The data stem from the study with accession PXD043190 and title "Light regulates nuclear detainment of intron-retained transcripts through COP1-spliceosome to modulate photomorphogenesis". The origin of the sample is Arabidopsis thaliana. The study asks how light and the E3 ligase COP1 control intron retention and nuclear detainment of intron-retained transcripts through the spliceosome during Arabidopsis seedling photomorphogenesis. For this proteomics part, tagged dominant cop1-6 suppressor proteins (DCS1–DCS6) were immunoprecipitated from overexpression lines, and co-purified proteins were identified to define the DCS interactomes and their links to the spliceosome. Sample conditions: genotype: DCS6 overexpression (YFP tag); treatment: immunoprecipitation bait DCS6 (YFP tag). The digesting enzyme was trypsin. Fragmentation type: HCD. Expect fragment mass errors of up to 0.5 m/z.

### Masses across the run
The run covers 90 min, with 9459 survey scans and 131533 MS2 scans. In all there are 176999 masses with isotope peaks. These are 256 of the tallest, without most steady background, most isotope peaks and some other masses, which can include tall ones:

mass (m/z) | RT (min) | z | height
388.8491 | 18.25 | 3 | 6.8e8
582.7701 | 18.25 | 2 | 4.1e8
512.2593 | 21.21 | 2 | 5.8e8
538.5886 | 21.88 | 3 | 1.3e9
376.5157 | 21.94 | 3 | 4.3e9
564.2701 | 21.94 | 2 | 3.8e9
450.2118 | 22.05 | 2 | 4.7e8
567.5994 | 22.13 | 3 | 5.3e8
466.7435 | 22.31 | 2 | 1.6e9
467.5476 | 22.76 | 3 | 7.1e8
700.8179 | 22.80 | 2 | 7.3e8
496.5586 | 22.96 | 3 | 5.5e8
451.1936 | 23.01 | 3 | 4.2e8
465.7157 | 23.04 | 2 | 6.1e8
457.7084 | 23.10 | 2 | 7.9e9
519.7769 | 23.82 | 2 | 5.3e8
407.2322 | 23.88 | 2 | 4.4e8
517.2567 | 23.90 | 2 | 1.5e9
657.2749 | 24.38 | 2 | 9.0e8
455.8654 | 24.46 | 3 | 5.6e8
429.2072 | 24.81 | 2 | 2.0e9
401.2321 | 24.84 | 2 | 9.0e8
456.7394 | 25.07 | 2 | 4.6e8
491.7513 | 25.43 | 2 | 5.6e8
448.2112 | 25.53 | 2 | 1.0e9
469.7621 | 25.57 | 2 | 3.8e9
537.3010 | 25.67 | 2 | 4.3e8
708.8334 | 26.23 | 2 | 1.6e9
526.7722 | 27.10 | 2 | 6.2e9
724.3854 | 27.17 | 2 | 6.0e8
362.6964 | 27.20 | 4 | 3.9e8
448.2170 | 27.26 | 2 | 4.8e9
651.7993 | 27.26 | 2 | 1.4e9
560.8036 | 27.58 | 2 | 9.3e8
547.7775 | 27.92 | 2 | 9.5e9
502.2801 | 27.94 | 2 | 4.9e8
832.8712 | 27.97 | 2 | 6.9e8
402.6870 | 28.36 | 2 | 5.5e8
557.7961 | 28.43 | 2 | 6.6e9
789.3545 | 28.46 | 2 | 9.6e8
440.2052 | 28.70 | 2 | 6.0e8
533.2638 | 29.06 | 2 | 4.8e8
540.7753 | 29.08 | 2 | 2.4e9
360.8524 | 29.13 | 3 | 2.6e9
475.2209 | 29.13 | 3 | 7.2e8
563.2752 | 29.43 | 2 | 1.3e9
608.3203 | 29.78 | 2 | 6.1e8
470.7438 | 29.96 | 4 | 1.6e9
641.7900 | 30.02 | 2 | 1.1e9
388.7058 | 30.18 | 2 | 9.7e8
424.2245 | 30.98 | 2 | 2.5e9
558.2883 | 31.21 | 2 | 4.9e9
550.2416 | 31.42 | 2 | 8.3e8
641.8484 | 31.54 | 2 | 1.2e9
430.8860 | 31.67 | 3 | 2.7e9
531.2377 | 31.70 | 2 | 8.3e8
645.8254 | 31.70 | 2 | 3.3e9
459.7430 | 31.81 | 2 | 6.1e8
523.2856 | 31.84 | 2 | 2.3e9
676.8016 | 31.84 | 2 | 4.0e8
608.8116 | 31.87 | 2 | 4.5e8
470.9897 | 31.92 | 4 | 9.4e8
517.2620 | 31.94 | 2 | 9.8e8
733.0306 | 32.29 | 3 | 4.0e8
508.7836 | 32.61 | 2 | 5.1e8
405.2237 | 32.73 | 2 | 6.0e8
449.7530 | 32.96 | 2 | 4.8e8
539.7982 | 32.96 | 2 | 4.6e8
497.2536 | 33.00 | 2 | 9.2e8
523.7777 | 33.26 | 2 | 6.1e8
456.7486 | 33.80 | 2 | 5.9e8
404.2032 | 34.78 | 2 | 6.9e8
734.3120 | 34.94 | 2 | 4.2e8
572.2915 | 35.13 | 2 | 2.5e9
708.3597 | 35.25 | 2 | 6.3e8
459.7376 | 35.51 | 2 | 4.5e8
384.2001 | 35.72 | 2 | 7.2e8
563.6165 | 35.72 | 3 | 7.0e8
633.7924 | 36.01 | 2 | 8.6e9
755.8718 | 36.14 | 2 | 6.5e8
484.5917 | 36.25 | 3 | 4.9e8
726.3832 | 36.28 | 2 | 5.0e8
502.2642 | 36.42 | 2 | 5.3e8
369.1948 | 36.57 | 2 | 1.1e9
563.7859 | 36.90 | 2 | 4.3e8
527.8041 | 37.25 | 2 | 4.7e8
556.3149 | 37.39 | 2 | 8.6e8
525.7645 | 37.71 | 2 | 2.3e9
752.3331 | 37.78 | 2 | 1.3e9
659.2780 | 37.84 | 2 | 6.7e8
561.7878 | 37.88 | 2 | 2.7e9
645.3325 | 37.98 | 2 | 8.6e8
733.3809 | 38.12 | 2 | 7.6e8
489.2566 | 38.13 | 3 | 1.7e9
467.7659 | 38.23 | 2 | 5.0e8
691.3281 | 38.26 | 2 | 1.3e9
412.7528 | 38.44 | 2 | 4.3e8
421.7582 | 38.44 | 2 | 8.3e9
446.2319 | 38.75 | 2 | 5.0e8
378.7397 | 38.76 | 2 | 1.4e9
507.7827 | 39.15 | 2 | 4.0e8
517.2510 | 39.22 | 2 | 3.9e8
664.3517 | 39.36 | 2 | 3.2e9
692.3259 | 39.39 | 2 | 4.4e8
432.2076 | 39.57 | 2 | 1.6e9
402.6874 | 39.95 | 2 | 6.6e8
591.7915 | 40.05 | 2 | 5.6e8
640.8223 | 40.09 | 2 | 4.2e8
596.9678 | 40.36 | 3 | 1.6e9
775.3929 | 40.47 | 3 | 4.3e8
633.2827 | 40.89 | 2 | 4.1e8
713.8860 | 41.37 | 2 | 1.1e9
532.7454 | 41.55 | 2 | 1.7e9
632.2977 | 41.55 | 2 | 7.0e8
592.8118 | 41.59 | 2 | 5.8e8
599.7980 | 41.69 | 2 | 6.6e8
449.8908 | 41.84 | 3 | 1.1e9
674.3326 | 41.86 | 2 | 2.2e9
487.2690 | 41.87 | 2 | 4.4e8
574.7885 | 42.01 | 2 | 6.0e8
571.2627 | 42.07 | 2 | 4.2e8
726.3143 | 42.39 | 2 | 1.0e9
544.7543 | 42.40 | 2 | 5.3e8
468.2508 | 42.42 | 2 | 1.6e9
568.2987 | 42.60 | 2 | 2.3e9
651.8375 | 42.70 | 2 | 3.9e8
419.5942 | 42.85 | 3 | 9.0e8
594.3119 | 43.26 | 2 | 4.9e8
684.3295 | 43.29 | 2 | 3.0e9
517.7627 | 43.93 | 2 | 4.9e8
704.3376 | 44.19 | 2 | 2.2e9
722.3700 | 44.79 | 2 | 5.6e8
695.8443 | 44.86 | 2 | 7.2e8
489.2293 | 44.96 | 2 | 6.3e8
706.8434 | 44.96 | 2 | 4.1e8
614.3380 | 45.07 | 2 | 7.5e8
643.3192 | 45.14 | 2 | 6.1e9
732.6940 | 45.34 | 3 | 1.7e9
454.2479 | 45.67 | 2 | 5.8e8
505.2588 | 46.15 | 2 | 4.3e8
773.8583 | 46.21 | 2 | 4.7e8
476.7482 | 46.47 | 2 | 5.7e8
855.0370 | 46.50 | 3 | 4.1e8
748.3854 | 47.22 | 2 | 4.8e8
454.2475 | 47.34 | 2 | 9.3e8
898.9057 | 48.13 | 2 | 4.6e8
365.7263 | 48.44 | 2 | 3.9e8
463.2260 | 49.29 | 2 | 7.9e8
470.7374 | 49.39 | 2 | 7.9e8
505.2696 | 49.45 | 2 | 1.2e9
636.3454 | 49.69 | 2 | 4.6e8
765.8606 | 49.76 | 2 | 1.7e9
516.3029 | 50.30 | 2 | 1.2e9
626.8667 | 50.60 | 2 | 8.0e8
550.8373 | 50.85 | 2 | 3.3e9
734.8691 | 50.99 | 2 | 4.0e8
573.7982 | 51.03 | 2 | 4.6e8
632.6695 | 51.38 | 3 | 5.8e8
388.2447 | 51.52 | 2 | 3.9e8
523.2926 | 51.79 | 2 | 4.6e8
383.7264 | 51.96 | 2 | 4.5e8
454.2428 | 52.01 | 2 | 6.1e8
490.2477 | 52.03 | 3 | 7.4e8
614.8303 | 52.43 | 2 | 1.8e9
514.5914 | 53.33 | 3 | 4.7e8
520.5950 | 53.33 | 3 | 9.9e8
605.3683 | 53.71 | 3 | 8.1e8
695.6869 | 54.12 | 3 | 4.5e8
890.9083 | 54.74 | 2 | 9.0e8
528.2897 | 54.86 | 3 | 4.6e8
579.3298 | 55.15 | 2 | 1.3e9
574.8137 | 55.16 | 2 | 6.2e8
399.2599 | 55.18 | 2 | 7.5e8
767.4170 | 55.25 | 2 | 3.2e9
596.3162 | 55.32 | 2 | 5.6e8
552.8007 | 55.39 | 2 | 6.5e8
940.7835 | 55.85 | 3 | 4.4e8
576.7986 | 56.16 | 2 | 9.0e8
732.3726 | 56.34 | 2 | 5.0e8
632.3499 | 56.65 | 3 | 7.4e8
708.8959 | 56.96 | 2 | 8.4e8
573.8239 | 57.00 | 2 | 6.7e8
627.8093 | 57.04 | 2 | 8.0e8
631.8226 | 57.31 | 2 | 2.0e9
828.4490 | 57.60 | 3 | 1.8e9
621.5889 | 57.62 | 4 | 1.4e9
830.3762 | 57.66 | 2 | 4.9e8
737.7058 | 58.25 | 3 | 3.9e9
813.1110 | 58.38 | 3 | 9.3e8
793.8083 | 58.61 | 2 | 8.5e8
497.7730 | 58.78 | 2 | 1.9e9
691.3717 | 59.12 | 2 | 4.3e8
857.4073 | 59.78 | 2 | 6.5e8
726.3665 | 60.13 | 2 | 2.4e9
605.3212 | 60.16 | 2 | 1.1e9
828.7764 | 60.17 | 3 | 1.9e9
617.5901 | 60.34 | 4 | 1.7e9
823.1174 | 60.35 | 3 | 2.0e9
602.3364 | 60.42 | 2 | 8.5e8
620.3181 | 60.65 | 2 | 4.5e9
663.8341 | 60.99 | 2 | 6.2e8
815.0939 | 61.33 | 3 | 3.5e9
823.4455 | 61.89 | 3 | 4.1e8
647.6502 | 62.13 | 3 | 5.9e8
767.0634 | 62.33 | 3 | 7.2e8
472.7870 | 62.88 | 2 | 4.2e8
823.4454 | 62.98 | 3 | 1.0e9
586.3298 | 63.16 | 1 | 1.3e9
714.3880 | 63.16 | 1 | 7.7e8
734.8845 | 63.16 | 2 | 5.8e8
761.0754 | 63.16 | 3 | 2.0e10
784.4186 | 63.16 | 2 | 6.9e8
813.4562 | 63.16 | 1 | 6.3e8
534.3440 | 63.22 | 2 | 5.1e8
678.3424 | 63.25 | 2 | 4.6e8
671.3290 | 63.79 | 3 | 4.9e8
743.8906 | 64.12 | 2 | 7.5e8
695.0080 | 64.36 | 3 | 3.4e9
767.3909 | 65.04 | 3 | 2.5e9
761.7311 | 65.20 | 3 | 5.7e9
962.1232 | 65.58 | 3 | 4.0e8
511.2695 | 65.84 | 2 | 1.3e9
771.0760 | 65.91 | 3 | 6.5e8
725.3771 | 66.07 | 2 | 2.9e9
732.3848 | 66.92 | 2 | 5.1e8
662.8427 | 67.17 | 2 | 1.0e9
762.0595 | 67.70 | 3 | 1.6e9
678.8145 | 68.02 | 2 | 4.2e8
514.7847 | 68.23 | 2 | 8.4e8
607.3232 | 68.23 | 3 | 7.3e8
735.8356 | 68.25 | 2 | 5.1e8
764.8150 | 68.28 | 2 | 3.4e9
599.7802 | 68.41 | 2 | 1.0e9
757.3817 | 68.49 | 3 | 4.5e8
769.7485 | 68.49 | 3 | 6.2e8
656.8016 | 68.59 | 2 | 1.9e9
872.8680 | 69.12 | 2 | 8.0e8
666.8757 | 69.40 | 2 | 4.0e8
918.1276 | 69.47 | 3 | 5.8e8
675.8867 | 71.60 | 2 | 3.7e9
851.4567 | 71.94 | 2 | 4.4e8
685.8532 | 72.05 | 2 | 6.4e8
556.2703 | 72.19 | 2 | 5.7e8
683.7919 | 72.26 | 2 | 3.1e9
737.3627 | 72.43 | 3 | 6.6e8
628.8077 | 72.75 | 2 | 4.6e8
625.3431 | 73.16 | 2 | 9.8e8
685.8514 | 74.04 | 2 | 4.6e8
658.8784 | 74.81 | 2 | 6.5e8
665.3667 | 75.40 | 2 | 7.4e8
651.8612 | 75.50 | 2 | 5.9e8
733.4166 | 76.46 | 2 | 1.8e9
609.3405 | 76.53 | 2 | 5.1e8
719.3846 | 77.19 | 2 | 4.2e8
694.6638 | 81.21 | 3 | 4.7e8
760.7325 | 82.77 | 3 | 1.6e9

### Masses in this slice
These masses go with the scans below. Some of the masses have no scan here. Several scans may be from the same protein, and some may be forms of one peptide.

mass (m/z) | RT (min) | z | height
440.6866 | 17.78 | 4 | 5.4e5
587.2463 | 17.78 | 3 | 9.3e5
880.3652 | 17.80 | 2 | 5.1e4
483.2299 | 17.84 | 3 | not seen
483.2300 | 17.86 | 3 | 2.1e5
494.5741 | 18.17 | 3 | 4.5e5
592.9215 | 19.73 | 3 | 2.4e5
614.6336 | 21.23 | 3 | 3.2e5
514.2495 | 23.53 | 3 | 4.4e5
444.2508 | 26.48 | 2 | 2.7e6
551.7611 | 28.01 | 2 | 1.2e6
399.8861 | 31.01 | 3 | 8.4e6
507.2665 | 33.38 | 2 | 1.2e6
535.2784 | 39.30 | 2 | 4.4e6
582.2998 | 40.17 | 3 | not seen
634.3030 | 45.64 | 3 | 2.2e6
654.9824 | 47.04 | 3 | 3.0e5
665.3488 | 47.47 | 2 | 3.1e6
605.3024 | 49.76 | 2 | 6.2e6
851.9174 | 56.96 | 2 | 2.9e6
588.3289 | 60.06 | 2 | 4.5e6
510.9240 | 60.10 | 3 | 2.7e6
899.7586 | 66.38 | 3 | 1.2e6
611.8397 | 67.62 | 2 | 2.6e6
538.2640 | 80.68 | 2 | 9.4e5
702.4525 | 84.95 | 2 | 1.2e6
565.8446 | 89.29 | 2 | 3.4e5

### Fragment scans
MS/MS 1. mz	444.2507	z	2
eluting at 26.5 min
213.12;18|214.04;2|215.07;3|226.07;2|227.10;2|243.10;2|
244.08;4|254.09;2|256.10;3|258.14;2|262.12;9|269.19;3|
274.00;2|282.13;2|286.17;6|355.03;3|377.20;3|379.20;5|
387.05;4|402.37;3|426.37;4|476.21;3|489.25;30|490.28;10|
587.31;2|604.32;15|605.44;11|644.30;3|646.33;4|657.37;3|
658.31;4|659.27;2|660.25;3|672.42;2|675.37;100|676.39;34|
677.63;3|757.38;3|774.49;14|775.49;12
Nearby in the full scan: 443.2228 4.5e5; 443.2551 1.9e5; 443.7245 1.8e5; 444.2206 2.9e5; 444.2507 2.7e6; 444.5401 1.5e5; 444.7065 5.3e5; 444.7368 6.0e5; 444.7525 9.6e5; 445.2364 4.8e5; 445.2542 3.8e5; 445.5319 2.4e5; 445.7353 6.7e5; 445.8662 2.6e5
Best match: LVADSVQR
Certainty: 0.99
Source protein: Mediator of RNA polymerase II transcription subunit 14 (MED14, Q9SR02)
Matched peaks: b2 213.12; a3 256.10; y2-NH3 286.17; y3 402.37; y4 489.25; y4 iso1 490.28; y5-NH3 587.31; y5 604.32; y6-H2O 657.37; y6-NH3 658.31; y6 675.37; y6 iso1 676.39; y7-NH3 757.38; y7 774.49

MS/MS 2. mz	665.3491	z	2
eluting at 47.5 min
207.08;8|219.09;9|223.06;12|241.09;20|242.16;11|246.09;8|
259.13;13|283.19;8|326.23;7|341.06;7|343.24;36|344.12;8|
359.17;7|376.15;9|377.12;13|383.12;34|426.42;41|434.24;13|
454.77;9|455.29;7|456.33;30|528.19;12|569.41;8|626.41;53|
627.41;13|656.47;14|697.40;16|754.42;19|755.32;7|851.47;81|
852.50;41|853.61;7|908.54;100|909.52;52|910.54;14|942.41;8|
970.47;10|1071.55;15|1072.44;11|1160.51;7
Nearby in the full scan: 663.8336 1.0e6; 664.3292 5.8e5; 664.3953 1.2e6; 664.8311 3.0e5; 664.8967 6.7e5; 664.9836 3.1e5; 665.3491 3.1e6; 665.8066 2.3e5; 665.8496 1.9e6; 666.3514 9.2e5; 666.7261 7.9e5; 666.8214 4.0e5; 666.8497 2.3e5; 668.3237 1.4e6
Best match: GNSYGPGAGILPAR
Certainty: 0.99
Source protein: S-alkyl-thiohydroximate lyase SUR1 (SUR1, Q9SIV0)
Matched peaks: b3-H2O 241.09; y2 246.09; b3 259.13; y3-NH3 326.23; y3 343.24; y9 2+ 426.42; y10 2+ 454.77; y4 456.33; y5 569.41; y6 626.41; y6 iso1 627.41; precursor-H2O 2+ 656.47; y7 697.40; y8 754.42; y8 iso1 755.32; y9 851.47; y9 iso1 852.50; y10 908.54; y10 iso1 909.52; b11-NH3 970.47; y11 1071.55; y11 iso1 1072.44

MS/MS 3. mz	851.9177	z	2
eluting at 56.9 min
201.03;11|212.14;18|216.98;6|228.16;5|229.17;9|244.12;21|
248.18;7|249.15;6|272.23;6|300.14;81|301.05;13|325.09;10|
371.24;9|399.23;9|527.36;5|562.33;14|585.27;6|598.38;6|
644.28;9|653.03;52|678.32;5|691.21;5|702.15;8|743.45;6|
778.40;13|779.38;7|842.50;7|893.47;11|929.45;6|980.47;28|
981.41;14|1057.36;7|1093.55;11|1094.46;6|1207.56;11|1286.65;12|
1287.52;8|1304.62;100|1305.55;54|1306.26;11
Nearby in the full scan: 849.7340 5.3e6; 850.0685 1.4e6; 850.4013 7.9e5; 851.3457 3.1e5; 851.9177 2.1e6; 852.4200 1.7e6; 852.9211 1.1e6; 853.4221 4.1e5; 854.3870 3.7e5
Best match: AVEVPNLSDSEWQTK
Certainty: 0.99
Source protein: Thioredoxin M4, chloroplastic (At3g15360, Q9SEU6)
Matched peaks: y2 248.18; a3 272.23; b3 300.14; a4 371.24; b4 399.23; y4 562.33; y11 2+ 653.03; y6 778.40; y6 iso1 779.38; y7 893.47; y8 980.47; y8 iso1 981.41; y9 1093.55; y9 iso1 1094.46; y10 1207.56; y11-H2O 1286.65; y11-H2O iso1 1287.52; y11 1304.62; y11 iso1 1305.55

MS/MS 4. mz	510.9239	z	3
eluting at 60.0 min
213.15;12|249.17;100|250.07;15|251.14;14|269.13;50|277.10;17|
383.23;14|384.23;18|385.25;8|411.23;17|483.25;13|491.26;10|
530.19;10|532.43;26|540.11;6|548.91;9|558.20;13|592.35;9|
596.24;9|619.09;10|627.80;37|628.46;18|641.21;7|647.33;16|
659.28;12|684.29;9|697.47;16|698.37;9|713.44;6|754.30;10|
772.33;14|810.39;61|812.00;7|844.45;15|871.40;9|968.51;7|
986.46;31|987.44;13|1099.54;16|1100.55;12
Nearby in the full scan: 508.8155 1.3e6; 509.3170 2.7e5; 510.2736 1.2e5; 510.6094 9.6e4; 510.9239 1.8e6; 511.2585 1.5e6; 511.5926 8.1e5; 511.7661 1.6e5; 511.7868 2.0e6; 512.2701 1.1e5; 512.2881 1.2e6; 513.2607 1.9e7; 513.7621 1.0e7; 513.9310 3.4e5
Best match: YLASDHFTLVDLH
Certainty: 0.99
Source protein: Glutathione S-transferase F6 (GSTF6, P42760)
Matched peaks: a2 249.17; y2 269.13; b2 277.10; y3 384.23; y4 483.25; y8 2+ 491.26; y9-H2O 2+ 540.11; y9 2+ 548.91; y10 2+ 592.35; y5 596.24; y11 2+ 627.80; y12 2+ 684.29; y6 697.47; y6 iso1 698.37; y7 844.45

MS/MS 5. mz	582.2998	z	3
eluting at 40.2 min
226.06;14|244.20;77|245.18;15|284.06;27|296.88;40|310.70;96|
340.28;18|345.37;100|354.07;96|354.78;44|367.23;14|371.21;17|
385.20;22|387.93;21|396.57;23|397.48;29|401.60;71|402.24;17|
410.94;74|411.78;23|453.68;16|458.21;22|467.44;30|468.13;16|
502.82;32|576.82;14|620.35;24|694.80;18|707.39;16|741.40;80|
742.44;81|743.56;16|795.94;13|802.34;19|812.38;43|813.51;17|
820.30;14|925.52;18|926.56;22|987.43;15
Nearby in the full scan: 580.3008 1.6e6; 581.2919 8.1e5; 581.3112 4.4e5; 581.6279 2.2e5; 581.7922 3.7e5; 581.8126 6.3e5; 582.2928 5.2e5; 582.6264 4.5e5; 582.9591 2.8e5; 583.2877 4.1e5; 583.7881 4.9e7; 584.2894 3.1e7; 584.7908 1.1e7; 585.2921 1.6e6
Best match: HSEEHSLIAPADTLPK
Certainty: 0.99
Source protein: Uncharacterized protein At2g24330 (At2g24330, Q9ZQ34)
Matched peaks: y2-H2O 226.06; y2 244.20; b5 2+ 310.70; y3-NH3 340.28; b3 354.07; y7 2+ 371.21; b7 2+ 410.94; y4 458.21; b8 2+ 467.44; b9 2+ 502.82; b5 620.35; b13 2+ 694.80; b6 707.39; y7 741.40; b14-H2O 2+ 742.44; b7-H2O 802.34; y8 812.38; y8 iso1 813.51; b7 820.30; y9 925.52

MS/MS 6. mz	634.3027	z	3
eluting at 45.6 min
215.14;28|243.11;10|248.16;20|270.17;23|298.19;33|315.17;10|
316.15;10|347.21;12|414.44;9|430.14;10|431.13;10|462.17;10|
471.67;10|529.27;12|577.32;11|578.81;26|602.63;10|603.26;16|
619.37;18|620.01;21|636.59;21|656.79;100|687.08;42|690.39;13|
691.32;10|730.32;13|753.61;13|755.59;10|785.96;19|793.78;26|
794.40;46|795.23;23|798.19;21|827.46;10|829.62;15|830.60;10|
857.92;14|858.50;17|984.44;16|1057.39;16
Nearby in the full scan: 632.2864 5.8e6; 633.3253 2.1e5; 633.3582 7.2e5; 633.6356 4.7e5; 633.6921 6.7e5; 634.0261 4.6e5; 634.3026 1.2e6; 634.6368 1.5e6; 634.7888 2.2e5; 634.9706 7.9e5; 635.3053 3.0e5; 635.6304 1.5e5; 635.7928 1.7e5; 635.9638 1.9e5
Best match: WKDVTDVDDHLDDVTK
Certainty: 0.99
Source protein: ER membrane protein complex subunit 8/9 homolog (EMB2731, Q9FG71)
Matched peaks: y2 248.16; b2-NH3 298.19; b2 315.17; y3 347.21; y7 2+ 414.44; b3 430.14; y4 462.17; b4 or y9 2+ 529.27; y5 577.32; y10 2+ 578.81; y11 2+ 636.59; y12 2+ 687.08; y6 690.39; y14 2+ 793.78; y7 or b14 2+ 827.46; y15 2+ 857.92; y9 1057.39

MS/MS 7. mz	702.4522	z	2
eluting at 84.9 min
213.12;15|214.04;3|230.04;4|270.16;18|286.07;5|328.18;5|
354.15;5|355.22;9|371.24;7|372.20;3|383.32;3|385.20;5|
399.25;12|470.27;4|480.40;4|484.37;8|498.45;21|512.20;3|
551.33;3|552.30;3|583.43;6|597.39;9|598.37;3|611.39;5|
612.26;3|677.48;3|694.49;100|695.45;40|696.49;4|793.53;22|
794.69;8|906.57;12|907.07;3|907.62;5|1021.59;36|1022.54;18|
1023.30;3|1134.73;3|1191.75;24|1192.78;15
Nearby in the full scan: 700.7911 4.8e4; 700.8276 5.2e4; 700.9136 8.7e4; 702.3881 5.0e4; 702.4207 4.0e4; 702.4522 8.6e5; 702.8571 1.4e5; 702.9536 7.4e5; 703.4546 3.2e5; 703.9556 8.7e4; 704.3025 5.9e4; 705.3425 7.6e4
Best match: VLGIDLVPILPVR
Certainty: 0.99
Source protein: Putative rRNA methyltransferase (AT9943_LOCUS16665, A0A7G2F2G4)
Matched peaks: b2 213.12; b3 270.16; y3-NH3 354.15; a4 355.22; y3 371.24; b4 383.32; a5 470.27; b5-H2O 480.40; y4 484.37; b5 498.45; a6 583.43; y5 597.39; y5 iso1 598.37; b6 611.39; y6-NH3 677.48; y6 694.49; y6 iso1 695.45; y7 793.53; y7 iso1 794.69; y8 906.57; y9 1021.59; y9 iso1 1022.54; y10 1134.73; y11 1191.75; y11 iso1 1192.78

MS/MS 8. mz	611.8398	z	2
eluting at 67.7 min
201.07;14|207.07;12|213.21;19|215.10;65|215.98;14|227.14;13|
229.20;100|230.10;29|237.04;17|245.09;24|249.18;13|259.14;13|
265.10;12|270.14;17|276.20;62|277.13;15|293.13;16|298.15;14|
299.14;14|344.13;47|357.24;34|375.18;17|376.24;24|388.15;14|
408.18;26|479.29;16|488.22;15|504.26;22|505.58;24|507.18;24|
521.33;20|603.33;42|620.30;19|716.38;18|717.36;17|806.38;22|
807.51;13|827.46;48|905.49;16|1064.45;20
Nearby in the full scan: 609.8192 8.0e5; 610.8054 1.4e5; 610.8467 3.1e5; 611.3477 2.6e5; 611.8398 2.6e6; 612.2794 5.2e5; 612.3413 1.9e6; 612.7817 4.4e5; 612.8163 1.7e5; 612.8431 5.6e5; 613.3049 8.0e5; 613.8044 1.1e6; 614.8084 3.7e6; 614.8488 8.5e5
Best match: VDEYIVFKPL
Certainty: 0.99
Source protein: Chaperone protein ClpB3, chloroplastic (CLPB3, Q9LF37)
Matched peaks: b2 215.10; y2 229.20; b3 344.13; y3 357.24; a4 479.29; y4 504.26; b4 507.18; y5 603.33; b5 620.30; y6 716.38

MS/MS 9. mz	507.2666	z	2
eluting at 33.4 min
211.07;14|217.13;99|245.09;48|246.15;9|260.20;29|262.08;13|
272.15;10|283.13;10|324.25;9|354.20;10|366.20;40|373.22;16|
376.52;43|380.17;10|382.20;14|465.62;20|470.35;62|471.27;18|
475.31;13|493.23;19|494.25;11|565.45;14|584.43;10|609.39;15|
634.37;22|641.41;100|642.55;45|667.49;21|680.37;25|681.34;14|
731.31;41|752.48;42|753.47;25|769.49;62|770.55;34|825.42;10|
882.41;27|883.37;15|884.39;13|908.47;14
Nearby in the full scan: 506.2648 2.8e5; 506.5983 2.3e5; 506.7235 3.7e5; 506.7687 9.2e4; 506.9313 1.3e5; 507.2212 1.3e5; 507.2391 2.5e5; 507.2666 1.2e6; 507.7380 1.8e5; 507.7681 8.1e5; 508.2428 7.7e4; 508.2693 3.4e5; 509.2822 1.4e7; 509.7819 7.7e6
Best match: DEQGNPIIK
Certainty: 0.99
Source protein: Outer envelope protein 80, chloroplastic (OEP80, Q9C5J8)
Matched peaks: a2 217.13; b2 245.09; y2 260.20; b3 or y3 373.22; y4 470.35; y4 iso1 471.27; y5 584.43; y6 641.41; y6 iso1 642.55; y7-NH3 752.48; y7-NH3 iso1 753.47; y7 769.49; y7 iso1 770.55

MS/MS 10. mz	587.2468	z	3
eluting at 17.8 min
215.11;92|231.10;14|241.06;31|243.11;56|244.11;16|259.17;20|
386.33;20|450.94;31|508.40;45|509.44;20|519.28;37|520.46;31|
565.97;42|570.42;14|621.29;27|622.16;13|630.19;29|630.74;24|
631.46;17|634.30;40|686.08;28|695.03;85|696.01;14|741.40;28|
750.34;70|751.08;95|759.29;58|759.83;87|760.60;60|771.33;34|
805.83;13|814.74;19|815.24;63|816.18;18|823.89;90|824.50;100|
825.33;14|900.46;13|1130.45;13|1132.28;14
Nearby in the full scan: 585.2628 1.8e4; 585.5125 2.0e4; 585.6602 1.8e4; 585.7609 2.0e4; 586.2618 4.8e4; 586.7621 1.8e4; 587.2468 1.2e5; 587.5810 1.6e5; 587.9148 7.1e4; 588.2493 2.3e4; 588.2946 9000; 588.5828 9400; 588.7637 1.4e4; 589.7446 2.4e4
Best match: IEEEEDDEHDSKER
Certainty: 0.99
Source protein: Tubulin-folding cofactor D (TFCD, Q8L5R3)
Matched peaks: a2 215.11; b2 243.11; y6 2+ 386.33; y7 2+ 450.94; y8 2+ 508.40; y4 519.28; y9 2+ 565.97; b10 2+ or y10-H2O 2+ 621.29; y10 2+ 630.74; y5 634.30; y11 2+ 695.03; y12 2+ 759.29; y6 771.33; y13 2+ 823.89; y7 900.46; y9 1130.45

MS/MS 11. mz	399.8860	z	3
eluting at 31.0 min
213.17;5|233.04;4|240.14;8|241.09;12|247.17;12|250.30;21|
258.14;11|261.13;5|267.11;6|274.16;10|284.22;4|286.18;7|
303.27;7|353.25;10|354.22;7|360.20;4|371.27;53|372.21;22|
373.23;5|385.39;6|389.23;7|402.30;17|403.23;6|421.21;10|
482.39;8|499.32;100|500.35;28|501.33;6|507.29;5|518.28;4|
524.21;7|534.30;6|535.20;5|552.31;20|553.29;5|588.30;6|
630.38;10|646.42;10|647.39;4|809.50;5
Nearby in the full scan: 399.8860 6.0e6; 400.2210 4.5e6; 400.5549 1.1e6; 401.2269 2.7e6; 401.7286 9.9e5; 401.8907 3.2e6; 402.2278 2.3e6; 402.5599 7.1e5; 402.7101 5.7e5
Best match: KEMYFPVRK
Certainty: 0.99
Source protein: Large ribosomal subunit protein uL29w (RPL35D, Q9LZ41)
Matched peaks: b2-H2O 240.14; b2-NH3 241.09; y4 2+ 250.30; b2 258.14; y2-NH3 286.18; y2 303.27; b3-H2O 371.27; b3 389.23; y3 402.30; y3 iso1 403.23; y4 499.32; y4 iso1 500.35; b4-H2O 534.30; b4 552.31; b4 iso1 553.29; y5 646.42; y5 iso1 647.39; y6 809.50

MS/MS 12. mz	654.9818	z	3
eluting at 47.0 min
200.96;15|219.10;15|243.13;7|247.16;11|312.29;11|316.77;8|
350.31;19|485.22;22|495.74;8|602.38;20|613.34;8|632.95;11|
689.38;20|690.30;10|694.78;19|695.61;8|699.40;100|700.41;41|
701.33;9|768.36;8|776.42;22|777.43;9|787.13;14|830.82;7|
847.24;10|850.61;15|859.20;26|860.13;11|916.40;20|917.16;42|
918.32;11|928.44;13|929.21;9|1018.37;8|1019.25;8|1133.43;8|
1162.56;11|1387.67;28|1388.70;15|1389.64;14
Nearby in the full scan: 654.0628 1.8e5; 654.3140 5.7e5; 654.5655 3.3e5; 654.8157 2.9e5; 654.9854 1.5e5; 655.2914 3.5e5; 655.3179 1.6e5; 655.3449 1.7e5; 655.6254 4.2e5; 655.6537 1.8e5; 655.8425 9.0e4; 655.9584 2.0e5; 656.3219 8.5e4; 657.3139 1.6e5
Best match: MDGSGKPQSFNDPSNILR
Certainty: 0.99
Source protein: Mediator of RNA polymerase II transcription subunit 14 (MED14, Q9SR02)
Matched peaks: a2 219.10; b2 247.16; y6 2+ 350.31; y5 602.38; b12 2+ 632.95; y12 2+ 694.78; y6 699.40; y6 iso1 700.41; y14 2+ 787.13; y15 2+ 830.82; y16 2+ 859.20; y17 2+ 916.40; y8 928.44; b10-NH3 1018.37; y10 1162.56; y12 1387.67; y12 iso1 1388.70

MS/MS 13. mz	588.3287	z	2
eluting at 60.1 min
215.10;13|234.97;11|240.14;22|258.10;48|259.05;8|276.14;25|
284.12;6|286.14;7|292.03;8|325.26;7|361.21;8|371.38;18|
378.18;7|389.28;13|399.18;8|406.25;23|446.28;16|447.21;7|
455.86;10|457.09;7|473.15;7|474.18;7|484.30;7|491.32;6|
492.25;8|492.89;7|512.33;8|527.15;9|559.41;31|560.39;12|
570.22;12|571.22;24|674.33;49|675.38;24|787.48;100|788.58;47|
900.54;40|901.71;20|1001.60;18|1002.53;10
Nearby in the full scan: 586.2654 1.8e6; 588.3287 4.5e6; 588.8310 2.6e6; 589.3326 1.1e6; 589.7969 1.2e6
Best match: SSTLLDLGIEK
Certainty: 0.99
Source protein: K Homology domain-containing protein (At3g16230, A0A384KSP6)
Matched peaks: b3-H2O 258.10; y2 or b3 276.14; a4 361.21; y3 or b4 389.28; y4 446.28; b5-H2O 484.30; y5 559.41; y5 iso1 560.39; y6 674.33; y6 iso1 675.38; y7 787.48; y7 iso1 788.58; y8 900.54; y8 iso1 901.71; y9 1001.60; y9 iso1 1002.53

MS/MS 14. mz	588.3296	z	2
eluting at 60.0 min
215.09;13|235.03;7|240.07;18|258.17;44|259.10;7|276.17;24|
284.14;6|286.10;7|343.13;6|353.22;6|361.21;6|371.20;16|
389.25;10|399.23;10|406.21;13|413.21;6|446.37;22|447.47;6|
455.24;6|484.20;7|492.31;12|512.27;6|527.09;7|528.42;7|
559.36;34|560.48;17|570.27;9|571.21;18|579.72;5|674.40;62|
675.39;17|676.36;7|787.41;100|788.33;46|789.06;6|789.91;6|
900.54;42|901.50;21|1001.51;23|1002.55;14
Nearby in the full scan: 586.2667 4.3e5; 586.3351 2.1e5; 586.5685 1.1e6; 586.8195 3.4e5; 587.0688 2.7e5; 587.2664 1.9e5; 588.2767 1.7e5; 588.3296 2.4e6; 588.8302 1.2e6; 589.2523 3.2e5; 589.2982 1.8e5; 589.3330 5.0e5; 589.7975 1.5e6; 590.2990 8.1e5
Same precursor as scan 13 and at about the same time. The peaks in common include scan 13's y4, y5, y6, y8 and y9.
Best match: SSTLLDLGIEK
Certainty: 0.99
Source protein: K Homology domain-containing protein (At3g16230, A0A384KSP6)
Matched peaks: b3-H2O 258.17; y2 or b3 276.17; a4 361.21; b4-H2O or y3-H2O 371.20; b4 or y3 389.25; y4 446.37; y4 iso1 447.47; b5-H2O 484.20; y9-H2O 2+ 492.31; y5 559.36; y6 674.40; y6 iso1 675.39; y7 or b8 787.41; y8 900.54; y8 iso1 901.50; y9 1001.51; y9 iso1 1002.55

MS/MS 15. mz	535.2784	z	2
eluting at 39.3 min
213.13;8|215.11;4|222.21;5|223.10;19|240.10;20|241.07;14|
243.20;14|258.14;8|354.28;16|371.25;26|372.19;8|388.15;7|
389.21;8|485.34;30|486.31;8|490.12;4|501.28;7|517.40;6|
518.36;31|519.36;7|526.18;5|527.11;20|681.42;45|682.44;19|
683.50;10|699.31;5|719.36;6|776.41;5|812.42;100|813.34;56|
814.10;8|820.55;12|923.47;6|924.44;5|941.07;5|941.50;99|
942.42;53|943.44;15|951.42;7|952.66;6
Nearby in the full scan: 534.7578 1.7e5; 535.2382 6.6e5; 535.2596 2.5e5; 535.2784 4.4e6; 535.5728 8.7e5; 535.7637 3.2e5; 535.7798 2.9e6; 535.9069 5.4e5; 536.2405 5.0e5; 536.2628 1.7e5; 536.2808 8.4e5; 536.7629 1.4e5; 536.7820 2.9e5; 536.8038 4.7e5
Against scan 11, this peptide measures about 128.09 Da lighter. The peaks in common include that scan's b2 and b3. Moved by the same mass: that scan's y4 to 371.25 (y3 here), y5 to 518.36 (y4 here), y6 to 681.42 (y5 here).
Best match: KEMYFPVR
Certainty: 0.99
Source protein: Large ribosomal subunit protein uL29w (RPL35D, Q9LZ41)
Matched peaks: b2-H2O 240.10; b2 258.14; y3-NH3 354.28; y3 371.25; b3 389.21; y4-NH3 501.28; y4 518.36; y4 iso1 519.36; precursor-NH3 2+ 527.11; y5 681.42; y5 iso1 682.44; b5 699.31; y6 812.42; y6 iso1 813.34; y7-H2O 923.47; y7 941.50; y7 iso1 942.42

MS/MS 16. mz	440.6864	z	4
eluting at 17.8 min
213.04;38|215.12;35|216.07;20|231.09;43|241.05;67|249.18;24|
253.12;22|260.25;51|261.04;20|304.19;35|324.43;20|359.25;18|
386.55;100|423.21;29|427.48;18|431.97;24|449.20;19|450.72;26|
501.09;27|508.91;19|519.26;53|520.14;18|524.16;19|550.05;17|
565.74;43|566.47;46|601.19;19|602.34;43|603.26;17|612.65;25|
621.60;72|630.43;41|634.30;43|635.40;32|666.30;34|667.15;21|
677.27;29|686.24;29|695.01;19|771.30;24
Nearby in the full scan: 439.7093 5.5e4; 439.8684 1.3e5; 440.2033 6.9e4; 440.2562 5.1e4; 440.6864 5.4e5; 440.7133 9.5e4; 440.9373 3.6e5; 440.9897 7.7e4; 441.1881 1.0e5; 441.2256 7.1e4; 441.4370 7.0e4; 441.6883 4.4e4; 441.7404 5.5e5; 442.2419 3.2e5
Same neutral mass as scan 10, in a different charge state and at about the same time. Recurring here: scan 10's y4, y5, y6, y7 2+, y9 2+, y10 2+ and y11 2+.
Best match: IEEEEDDEHDSKER
Certainty: 0.99
Source protein: Tubulin-folding cofactor D (TFCD, Q8L5R3)
Matched peaks: a2 215.12; y4 2+ 260.25; y2 304.19; y7 2+ 450.72; y4 519.26; y4 iso1 520.14; y9 2+ 565.74; b10 2+ 621.60; y10 2+ 630.43; y5 634.30; y11 2+ 695.01; y6 771.30

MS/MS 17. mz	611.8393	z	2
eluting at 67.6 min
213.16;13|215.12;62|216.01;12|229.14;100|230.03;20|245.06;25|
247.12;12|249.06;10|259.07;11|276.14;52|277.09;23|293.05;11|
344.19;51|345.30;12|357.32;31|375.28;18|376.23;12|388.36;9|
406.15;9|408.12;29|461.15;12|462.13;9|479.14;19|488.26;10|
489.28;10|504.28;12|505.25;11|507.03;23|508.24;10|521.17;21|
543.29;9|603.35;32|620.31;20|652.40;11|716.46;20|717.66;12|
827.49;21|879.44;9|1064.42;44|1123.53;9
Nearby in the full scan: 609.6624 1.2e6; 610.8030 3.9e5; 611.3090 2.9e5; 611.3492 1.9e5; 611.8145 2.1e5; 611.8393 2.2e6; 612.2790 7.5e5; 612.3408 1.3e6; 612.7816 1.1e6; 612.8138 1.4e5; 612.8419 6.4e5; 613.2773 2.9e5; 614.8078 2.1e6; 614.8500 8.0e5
Same precursor as scan 8 and at about the same time. Recurring here: that scan's b2, b3, b5, y2, y3, y4, y5 and y6.
Best match: VDEYIVFKPL
Certainty: 0.99
Source protein: Chaperone protein ClpB3, chloroplastic (CLPB3, Q9LF37)
Matched peaks: b2 215.12; y2 229.14; b3 344.19; y3 357.32; a4 479.14; b4-H2O 489.28; y4 504.28; y5 603.35; b5 620.31; y6 716.46; y6 iso1 717.66; y7 879.44; y9 1123.53

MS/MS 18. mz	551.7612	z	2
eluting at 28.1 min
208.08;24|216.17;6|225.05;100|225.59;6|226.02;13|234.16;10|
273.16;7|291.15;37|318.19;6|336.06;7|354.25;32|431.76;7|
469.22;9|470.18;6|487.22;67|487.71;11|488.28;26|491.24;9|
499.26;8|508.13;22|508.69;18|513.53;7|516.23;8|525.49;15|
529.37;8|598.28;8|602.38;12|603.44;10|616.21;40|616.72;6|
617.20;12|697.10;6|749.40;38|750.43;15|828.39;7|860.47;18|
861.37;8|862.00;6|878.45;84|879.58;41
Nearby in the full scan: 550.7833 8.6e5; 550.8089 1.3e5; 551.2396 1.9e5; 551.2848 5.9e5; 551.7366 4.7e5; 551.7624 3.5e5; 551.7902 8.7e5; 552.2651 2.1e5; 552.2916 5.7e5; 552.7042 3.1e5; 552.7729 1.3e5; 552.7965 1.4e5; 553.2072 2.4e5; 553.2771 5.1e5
Best match: SHEFDPVGSK
Certainty: 0.99
Source protein: Glutathione S-transferase F6 (GSTF6, P42760) (or a close relative)
Matched peaks: b2-NH3 208.08; y2-H2O 216.17; b2 225.05; y2 234.16; y3-H2O 273.16; y3 291.15; b3-H2O 336.06; b3 354.25; y5-H2O 469.22; y5 487.22; y9-H2O 2+ 499.26; y9 2+ 508.13; b5-H2O 598.28; y6 602.38; b5 616.21; y7 749.40; y7 iso1 750.43; y8-H2O 860.47; y8 878.45; y8 iso1 879.58

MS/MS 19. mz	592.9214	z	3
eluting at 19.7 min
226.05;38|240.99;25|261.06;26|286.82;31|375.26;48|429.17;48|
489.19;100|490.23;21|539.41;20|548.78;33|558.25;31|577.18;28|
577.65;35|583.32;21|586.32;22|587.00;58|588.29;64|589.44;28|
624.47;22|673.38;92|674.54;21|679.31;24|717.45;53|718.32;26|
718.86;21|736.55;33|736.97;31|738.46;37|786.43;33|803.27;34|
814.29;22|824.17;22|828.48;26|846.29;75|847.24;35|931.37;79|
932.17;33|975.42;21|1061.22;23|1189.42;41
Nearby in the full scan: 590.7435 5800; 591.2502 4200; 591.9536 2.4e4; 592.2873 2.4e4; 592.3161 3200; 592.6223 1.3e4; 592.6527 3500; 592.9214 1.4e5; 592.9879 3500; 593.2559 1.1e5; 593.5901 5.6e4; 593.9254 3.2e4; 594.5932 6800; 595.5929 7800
Best match: KEGNEDEEEEVNGGNK
Certainty: 0.99
Source protein: Protein RDM16 (RDM16, Q9C7E7)
Matched peaks: y2 261.06; y4 375.26; b4 429.17; y5 489.19; y5 iso1 490.23; b5 558.25; b10-H2O 2+ 586.32; precursor-H2O 3+ 587.00; y6 588.29; y6 iso1 589.44; b6 673.38; b6 iso1 674.54; y7 717.45; y7 iso1 718.32; y8 846.29; y8 iso1 847.24; b8 931.37; y9 975.42; b10 1189.42

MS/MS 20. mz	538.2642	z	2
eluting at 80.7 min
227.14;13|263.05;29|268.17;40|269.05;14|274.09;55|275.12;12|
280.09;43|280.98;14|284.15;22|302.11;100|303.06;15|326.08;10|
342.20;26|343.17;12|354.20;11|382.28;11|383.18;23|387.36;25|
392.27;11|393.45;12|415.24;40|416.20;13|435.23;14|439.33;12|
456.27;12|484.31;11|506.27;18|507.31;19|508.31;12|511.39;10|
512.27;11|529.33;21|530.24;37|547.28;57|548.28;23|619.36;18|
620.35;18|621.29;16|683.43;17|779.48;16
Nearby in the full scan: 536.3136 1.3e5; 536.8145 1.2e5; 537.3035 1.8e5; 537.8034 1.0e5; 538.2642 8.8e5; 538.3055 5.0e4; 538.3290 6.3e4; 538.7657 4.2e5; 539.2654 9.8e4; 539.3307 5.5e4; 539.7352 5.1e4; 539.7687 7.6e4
Best match: DWLNPGLFN
Certainty: 0.99
Source protein: ER membrane protein complex subunit 8/9 homolog (EMB2731, Q9FG71)
Matched peaks: a2 274.09; y2 280.09; b2-H2O 284.15; b2 302.11; b3 415.24; b3 iso1 416.20; b4-NH3 512.27; y5 547.28; y5 iso1 548.28; b6 683.43; b7-NH3 779.48

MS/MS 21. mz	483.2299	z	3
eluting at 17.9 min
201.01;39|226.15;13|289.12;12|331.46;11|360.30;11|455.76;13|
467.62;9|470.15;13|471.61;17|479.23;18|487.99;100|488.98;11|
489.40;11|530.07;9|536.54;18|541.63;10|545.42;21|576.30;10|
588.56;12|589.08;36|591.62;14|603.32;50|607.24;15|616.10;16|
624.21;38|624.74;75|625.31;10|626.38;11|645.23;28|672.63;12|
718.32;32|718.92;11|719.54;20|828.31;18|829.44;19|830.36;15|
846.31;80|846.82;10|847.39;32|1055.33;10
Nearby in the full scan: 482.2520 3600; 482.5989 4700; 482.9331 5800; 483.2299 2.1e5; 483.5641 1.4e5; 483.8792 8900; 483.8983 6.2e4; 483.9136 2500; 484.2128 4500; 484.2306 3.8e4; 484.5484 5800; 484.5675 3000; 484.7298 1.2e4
Best match: SIASDKQDDQANR
Certainty: 0.99
Source protein: K Homology domain-containing protein (At3g16230, A0A384KSP6)
Matched peaks: b2 201.01; y2 289.12; y4-H2O 470.15; b9-H2O 2+ 471.61; y8 2+ or y4 487.99; y9 2+ 545.42; y10 2+ 589.08; y5 603.32; y11 2+ 624.74; y6 718.32; y7-H2O or b8-NH3 828.31; y7 846.31

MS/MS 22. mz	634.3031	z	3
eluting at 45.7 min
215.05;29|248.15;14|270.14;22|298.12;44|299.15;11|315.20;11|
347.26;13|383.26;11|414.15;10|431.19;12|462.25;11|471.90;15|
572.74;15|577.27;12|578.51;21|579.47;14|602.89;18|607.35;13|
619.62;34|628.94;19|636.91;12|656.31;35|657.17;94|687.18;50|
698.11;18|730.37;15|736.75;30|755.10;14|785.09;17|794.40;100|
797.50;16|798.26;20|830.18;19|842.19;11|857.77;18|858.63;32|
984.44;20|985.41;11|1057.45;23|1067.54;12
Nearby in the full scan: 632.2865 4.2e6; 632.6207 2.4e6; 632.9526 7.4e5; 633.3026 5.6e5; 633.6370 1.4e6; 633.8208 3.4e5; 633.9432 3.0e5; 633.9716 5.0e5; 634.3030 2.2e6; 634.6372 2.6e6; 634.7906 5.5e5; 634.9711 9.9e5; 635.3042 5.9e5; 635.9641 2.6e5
The same precursor as scan 6 and at about the same time. The peaks in common include that scan's b2, y2, y3, y4, y5, y9, y12 2+ and y15 2+.
Best match: WKDVTDVDDHLDDVTK
Certainty: 0.99
Source protein: ER membrane protein complex subunit 8/9 homolog (EMB2731, Q9FG71)
Matched peaks: y2 248.15; b2-NH3 298.12; b2 315.20; y3 347.26; y4 462.25; y5 577.27; y12 2+ 687.18; y13 2+ 736.75; y14-H2O 2+ 785.09; y15 2+ 857.77; y9 1057.45

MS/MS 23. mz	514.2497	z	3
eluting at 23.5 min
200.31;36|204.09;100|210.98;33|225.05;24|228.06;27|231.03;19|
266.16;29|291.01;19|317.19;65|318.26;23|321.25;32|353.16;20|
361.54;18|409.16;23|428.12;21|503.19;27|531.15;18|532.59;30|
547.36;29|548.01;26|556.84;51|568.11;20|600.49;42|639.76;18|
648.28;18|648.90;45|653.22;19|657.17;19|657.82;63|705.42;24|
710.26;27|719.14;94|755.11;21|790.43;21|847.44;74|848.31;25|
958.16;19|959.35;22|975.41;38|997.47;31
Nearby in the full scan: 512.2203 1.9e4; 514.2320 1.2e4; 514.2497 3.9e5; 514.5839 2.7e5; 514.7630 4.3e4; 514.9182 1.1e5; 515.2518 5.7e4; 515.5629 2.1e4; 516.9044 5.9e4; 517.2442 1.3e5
Best match: NLNSHQGGGETEIGK
Certainty: 0.99
Source protein: Autophagy-related protein 18h (ATG18H, Q8H1Q5)
Matched peaks: y2 204.09; b2 228.06; y3 317.19; y5 547.36; y11 2+ 556.84; y12 2+ 600.49; y13-H2O 2+ 648.28; y13 2+ 657.17; y8 790.43; y9 847.44; y9 iso1 848.31; y10 975.41

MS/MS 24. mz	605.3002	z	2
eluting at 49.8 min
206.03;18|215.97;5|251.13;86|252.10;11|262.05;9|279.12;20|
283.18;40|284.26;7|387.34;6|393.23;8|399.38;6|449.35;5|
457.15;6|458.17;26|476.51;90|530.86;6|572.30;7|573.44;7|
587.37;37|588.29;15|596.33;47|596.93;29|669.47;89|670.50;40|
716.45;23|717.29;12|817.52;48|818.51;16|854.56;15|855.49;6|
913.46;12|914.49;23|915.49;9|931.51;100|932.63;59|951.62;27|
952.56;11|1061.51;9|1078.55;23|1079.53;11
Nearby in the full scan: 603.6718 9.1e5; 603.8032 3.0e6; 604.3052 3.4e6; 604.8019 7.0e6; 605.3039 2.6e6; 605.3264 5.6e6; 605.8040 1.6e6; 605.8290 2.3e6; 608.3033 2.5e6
Best match: MFNTEEALVR
Certainty: 0.99
Source protein: Chaperone protein ClpB3, chloroplastic (CLPB3, Q9LF37)
Matched peaks: a2 251.13; b2 279.12; y3 387.34; b3 393.23; y9-H2O 2+ 530.86; y5 587.37; y5 iso1 588.29; precursor-H2O 2+ 596.33; y6 716.45; y6 iso1 717.29; y7 817.52; y7 iso1 818.51; y8-H2O 913.46; y8-NH3 914.49; y8-NH3 iso1 915.49; y8 931.51; y8 iso1 932.63; y9-NH3 1061.51; y9 1078.55; y9 iso1 1079.53

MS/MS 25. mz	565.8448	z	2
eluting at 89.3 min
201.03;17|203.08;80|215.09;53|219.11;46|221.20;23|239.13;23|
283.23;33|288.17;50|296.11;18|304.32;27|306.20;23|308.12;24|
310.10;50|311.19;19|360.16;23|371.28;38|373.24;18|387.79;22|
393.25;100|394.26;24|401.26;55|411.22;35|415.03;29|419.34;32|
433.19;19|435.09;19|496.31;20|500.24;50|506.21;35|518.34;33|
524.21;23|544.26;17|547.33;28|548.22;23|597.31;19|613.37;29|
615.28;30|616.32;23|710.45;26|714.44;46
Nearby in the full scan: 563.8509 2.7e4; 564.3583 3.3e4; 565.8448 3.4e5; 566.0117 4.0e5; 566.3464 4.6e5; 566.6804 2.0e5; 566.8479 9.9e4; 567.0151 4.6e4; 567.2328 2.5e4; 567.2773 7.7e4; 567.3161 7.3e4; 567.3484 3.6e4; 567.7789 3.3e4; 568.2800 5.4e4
Best match: FASIVPVLTLA
Certainty: 0.99
Source protein: S-alkyl-thiohydroximate lyase SUR1 (SUR1, Q9SIV0)
Matched peaks: b2-H2O 201.03; y2 203.08; b2 219.11; b3-H2O 288.17; y3 304.32; b3 306.20; b4-H2O 401.26; b4 419.34; b5 518.34; b6-H2O 597.31; y6 613.37; b6 615.28; b7 714.44

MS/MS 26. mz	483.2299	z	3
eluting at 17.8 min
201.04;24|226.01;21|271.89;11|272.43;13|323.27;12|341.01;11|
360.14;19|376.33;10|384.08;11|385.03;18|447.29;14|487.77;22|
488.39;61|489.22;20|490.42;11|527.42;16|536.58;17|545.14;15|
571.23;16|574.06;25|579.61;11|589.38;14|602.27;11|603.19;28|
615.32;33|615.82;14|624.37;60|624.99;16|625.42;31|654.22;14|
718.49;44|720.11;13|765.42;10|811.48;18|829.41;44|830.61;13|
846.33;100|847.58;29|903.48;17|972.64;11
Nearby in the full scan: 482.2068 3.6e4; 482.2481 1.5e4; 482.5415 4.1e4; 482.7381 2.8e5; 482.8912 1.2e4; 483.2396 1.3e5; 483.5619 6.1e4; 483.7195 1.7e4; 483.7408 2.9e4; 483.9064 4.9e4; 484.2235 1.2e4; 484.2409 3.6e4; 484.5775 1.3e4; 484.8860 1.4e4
The same precursor as scan 21 and at about the same time. Recurring here: scan 21's b2, y5, y7 and y11 2+.
Best match: SIASDKQDDQANR
Certainty: 0.99
Source protein: K Homology domain-containing protein (At3g16230, A0A384KSP6)
Matched peaks: b2 201.04; y3 360.14; y8 2+ 487.77; y9 2+ or b10 2+ 545.14; b11-H2O 2+ 571.23; b6 602.27; y5 603.19; y11-H2O 2+ 615.32; y11 2+ 624.37; y7 846.33

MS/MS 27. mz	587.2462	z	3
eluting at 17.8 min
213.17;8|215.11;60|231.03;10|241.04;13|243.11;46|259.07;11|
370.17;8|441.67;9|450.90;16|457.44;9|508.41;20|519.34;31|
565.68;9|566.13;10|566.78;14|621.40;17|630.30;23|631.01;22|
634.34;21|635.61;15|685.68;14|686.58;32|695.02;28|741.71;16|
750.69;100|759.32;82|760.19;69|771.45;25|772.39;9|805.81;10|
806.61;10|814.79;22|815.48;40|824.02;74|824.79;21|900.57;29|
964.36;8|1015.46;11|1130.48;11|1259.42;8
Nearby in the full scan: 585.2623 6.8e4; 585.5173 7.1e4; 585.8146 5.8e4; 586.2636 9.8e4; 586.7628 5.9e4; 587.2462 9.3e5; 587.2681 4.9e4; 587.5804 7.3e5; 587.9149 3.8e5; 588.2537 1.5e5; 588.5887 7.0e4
Same neutral mass as scan 16, in a different charge state and at about the same time. The peaks in common include that scan's y4, y5, y6, y7 2+, y9 2+ and y11 2+.
Best match: IEEEEDDEHDSKER
Certainty: 0.99
Source protein: Tubulin-folding cofactor D (TFCD, Q8L5R3)
Matched peaks: a2 215.11; b2 243.11; y7 2+ 450.90; y8 2+ 508.41; y4 519.34; y9 2+ 566.13; b10 2+ or y10-H2O 2+ 621.40; b5 or y10 2+ 630.30; y5 634.34; y11 2+ 695.02; y12 2+ 759.32; y6 771.45; y6 iso1 772.39; y13 2+ 824.02; y7 900.57; y8 1015.46; y9 1130.48; y10 1259.42

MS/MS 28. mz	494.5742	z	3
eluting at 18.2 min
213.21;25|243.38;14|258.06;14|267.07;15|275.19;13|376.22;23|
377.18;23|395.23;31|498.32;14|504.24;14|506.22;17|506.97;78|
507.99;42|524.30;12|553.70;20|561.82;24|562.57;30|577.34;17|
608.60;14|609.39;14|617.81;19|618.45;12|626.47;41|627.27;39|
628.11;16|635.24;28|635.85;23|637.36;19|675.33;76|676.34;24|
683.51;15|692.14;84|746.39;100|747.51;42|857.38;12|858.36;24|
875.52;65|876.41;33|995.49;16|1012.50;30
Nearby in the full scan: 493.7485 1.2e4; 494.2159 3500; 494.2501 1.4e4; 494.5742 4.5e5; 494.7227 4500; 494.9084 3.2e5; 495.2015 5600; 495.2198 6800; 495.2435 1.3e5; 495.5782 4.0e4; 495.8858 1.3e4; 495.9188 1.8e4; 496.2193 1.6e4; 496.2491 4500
Best match: VLEQHEAGNQSNR
Certainty: 0.99
Source protein: Putative 1-phosphatidylinositol-3-phosphate 5-kinase FAB1C (FAB1C, Q9SSJ8)
Matched peaks: b2 213.21; y3 376.22; b7-H2O 2+ 395.23; y4 504.24; y9 2+ 506.97; b10 2+ 553.70; y10-H2O 2+ 561.82; y5 618.45; y11-H2O 2+ 626.47; y11 2+ 635.24; y6 675.33; y6 iso1 676.34; y12 2+ 692.14; y7 746.39; y7 iso1 747.51; y8-H2O 857.38; y8-NH3 858.36; y8 875.52; y8 iso1 876.41; y9-NH3 995.49; y9 1012.50

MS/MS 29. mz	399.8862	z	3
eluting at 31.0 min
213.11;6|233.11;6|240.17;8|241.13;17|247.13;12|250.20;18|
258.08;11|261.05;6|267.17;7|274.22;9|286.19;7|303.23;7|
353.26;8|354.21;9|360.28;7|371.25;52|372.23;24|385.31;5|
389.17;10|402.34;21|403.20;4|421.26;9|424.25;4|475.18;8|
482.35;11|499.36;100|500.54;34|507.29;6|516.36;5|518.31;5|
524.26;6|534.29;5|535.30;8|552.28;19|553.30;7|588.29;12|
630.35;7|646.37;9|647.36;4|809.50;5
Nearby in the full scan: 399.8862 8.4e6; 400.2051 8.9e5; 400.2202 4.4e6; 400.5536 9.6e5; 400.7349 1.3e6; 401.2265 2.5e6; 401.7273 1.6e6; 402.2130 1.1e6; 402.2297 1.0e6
Same precursor as scan 11 and at about the same time. Shared peaks include that scan's b3, b4, y2, y3, y4, y4 2+, y5 and y6.
Best match: KEMYFPVRK
Certainty: 0.99
Source protein: Large ribosomal subunit protein uL29w (RPL35D, Q9LZ41)
Matched peaks: b2-H2O 240.17; b2-NH3 241.13; y4 2+ 250.20; b2 258.08; y2-NH3 286.19; y2 303.23; b3-H2O 371.25; y3-NH3 385.31; b3 389.17; y3 402.34; y3 iso1 403.20; y4-NH3 482.35; y4 499.36; y4 iso1 500.54; b4-H2O 534.29; b4 552.28; b4 iso1 553.30; y5 646.37; y5 iso1 647.36; y6 809.50

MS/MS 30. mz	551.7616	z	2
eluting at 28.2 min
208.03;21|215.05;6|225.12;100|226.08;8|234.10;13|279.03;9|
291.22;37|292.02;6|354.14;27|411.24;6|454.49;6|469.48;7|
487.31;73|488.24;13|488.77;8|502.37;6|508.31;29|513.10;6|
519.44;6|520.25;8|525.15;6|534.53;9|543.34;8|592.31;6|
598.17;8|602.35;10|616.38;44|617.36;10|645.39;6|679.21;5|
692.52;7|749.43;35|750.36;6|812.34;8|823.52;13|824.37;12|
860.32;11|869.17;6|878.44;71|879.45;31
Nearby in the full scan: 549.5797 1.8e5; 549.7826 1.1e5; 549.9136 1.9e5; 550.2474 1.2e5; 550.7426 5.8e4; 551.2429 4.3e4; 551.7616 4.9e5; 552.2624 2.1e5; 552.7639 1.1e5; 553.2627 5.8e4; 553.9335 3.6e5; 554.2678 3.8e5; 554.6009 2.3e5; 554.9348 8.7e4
The same precursor as scan 18 and at about the same time. Shared peaks include scan 18's b5, y2, y3, y5, y6, y7, y8 and y9 2+.
Best match: SHEFDPVGSK
Certainty: 0.99
Source protein: Glutathione S-transferase F6 (GSTF6, P42760) (or a close relative)
Matched peaks: b2 225.12; y2 234.10; y3 291.22; b3 354.14; y5 487.31; y5 iso1 488.24; y9 2+ 508.31; b5-H2O 598.17; y6 602.35; b5 616.38; b5 iso1 617.36; y7 749.43; y7 iso1 750.36; b7 812.34; y8 878.44; y8 iso1 879.45

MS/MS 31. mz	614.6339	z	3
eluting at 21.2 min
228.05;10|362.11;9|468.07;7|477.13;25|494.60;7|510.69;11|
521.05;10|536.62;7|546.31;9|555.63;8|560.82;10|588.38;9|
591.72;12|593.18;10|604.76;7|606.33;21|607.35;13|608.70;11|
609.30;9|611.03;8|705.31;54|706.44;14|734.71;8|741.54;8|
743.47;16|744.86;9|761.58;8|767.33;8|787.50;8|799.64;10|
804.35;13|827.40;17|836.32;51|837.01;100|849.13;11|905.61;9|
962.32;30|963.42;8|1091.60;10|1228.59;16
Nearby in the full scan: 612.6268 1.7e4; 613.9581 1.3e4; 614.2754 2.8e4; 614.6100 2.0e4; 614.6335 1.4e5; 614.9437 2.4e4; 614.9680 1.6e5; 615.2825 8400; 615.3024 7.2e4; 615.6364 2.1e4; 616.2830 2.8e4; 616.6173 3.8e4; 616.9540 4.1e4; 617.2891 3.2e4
Best match: AVGEKEHEGTVVESGGEK
Certainty: 0.99
Source protein: Uncharacterized protein At2g24330 (At2g24330, Q9ZQ34)
Matched peaks: b3 228.05; b5-NH3 468.07; y5 477.13; b10-H2O 2+ 510.69; y11 2+ 546.31; y6-H2O 588.38; y6 606.33; precursor-H2O 3+ 608.70; y7 705.31; y7 iso1 706.44; y14 2+ 743.47; y8 804.35; y16-H2O 2+ 827.40; y16 2+ 836.32; y9 905.61; y10 962.32; y10 iso1 963.42; y11 1091.60; y12 1228.59

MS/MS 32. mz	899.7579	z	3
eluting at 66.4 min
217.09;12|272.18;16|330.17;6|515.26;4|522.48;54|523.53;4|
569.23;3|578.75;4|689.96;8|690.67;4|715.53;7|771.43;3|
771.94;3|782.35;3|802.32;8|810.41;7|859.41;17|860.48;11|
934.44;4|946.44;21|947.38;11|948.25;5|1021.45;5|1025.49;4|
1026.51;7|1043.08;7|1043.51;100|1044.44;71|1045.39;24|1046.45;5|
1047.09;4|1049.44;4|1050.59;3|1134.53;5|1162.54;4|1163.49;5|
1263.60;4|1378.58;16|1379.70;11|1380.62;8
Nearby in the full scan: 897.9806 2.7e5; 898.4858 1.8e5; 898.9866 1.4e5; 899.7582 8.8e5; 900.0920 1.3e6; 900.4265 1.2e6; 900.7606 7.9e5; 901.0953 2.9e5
Best match: SELDLDHPNIEDYLPSGSSINEPR
Certainty: 0.99
Source protein: Glycerol-3-phosphate acyltransferase 9 (GPAT9, Q8GWG0)
Matched peaks: b2 217.09; y2 272.18; b3 330.17; y4 515.26; y10 2+ 522.48; y11 2+ 578.75; b12 2+ 689.96; y6 715.53; b13 2+ 771.43; y7 802.32; b7 810.41; y8 859.41; y8 iso1 860.48; y9 946.44; y9 iso1 947.38; b9 1021.45; y10-H2O 1025.49; y10 1043.51; y10 iso1 1044.44; b10 1134.53; b11 1263.60; b12 1378.58; b12 iso1 1379.70

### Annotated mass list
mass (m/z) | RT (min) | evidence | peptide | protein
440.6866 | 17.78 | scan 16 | IEEEEDDEHDSKER | TFCD
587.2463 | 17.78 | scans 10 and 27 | IEEEEDDEHDSKER | TFCD
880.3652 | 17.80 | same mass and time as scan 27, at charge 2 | IEEEEDDEHDSKER | TFCD
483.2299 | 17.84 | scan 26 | SIASDKQDDQANR | K Homology domain-containing protein (A0A384KSP6)
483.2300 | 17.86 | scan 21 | SIASDKQDDQANR | K Homology domain-containing protein (A0A384KSP6)
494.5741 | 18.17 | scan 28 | VLEQHEAGNQSNR | FAB1C
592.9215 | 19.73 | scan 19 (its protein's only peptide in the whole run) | KEGNEDEEEEVNGGNK | RDM16 (rests on one peptide)
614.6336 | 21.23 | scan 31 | AVGEKEHEGTVVESGGEK | At2g24330
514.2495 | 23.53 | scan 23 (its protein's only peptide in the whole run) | NLNSHQGGGETEIGK | ATG18H (rests on one peptide)
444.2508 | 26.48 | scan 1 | LVADSVQR | MED14
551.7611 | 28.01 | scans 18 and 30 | SHEFDPVGSK | GSTF6 (or a close relative)
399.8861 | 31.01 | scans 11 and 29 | KEMYFPVRK | RPL35D
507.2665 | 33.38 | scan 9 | DEQGNPIIK | OEP80
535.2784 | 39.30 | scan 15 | KEMYFPVR | RPL35D
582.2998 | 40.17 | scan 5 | HSEEHSLIAPADTLPK | At2g24330
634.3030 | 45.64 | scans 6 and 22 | WKDVTDVDDHLDDVTK | EMB2731
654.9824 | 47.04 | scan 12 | MDGSGKPQSFNDPSNILR | MED14
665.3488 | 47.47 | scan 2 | GNSYGPGAGILPAR | SUR1
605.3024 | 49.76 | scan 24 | MFNTEEALVR | CLPB3
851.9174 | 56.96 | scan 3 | AVEVPNLSDSEWQTK | At3g15360
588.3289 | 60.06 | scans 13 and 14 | SSTLLDLGIEK | K Homology domain-containing protein (A0A384KSP6)
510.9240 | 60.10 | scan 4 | YLASDHFTLVDLH | GSTF6
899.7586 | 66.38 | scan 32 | SELDLDHPNIEDYLPSGSSINEPR | GPAT9
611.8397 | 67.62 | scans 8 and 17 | VDEYIVFKPL | CLPB3
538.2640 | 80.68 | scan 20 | DWLNPGLFN | EMB2731
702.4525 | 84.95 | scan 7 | VLGIDLVPILPVR | Putative rRNA methyltransferase (A0A7G2F2G4)
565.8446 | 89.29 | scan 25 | FASIVPVLTLA | SUR1

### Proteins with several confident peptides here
- Scans 1 and 12: 2 peptides of Mediator of RNA polymerase II transcription subunit 14 (MED14, Q9SR02). These scans cover residues 557-574 and 1670-1677 of its 1703 residues.
- Scans 2 and 25: 2 peptides of S-alkyl-thiohydroximate lyase SUR1 (SUR1, Q9SIV0). These scans cover residues 101-114 and 262-272 of its 462 residues.
- Scans 4, 18 and 30: 2 peptides of Glutathione S-transferase F6 (GSTF6, P42760). These scans cover residues 104-113 and 156-168 of its 208 residues. 1 of the peptides could also come from a close relative.
- Scans 5 and 31: 2 peptides of Uncharacterized protein At2g24330 (At2g24330, Q9ZQ34). These scans cover residues 2-19 and 346-361 of its 408 residues.
- Scans 6, 20 and 22: 2 peptides of ER membrane protein complex subunit 8/9 homolog (EMB2731, Q9FG71). These scans cover residues 184-208 of its 208 residues.
- Scans 8, 17 and 24: 2 peptides of Chaperone protein ClpB3, chloroplastic (CLPB3, Q9LF37). These scans cover residues 702-711 and 841-850 of its 968 residues.
- Scans 11, 15 and 29: 2 peptides of Large ribosomal subunit protein uL29w (RPL35D, Q9LZ41). These scans cover residues 110-118 of its 123 residues.
- Scans 13, 14, 21 and 26: 2 peptides of K Homology domain-containing protein (At3g16230, A0A384KSP6). These scans cover residues 208-220 and 258-268 of its 449 residues.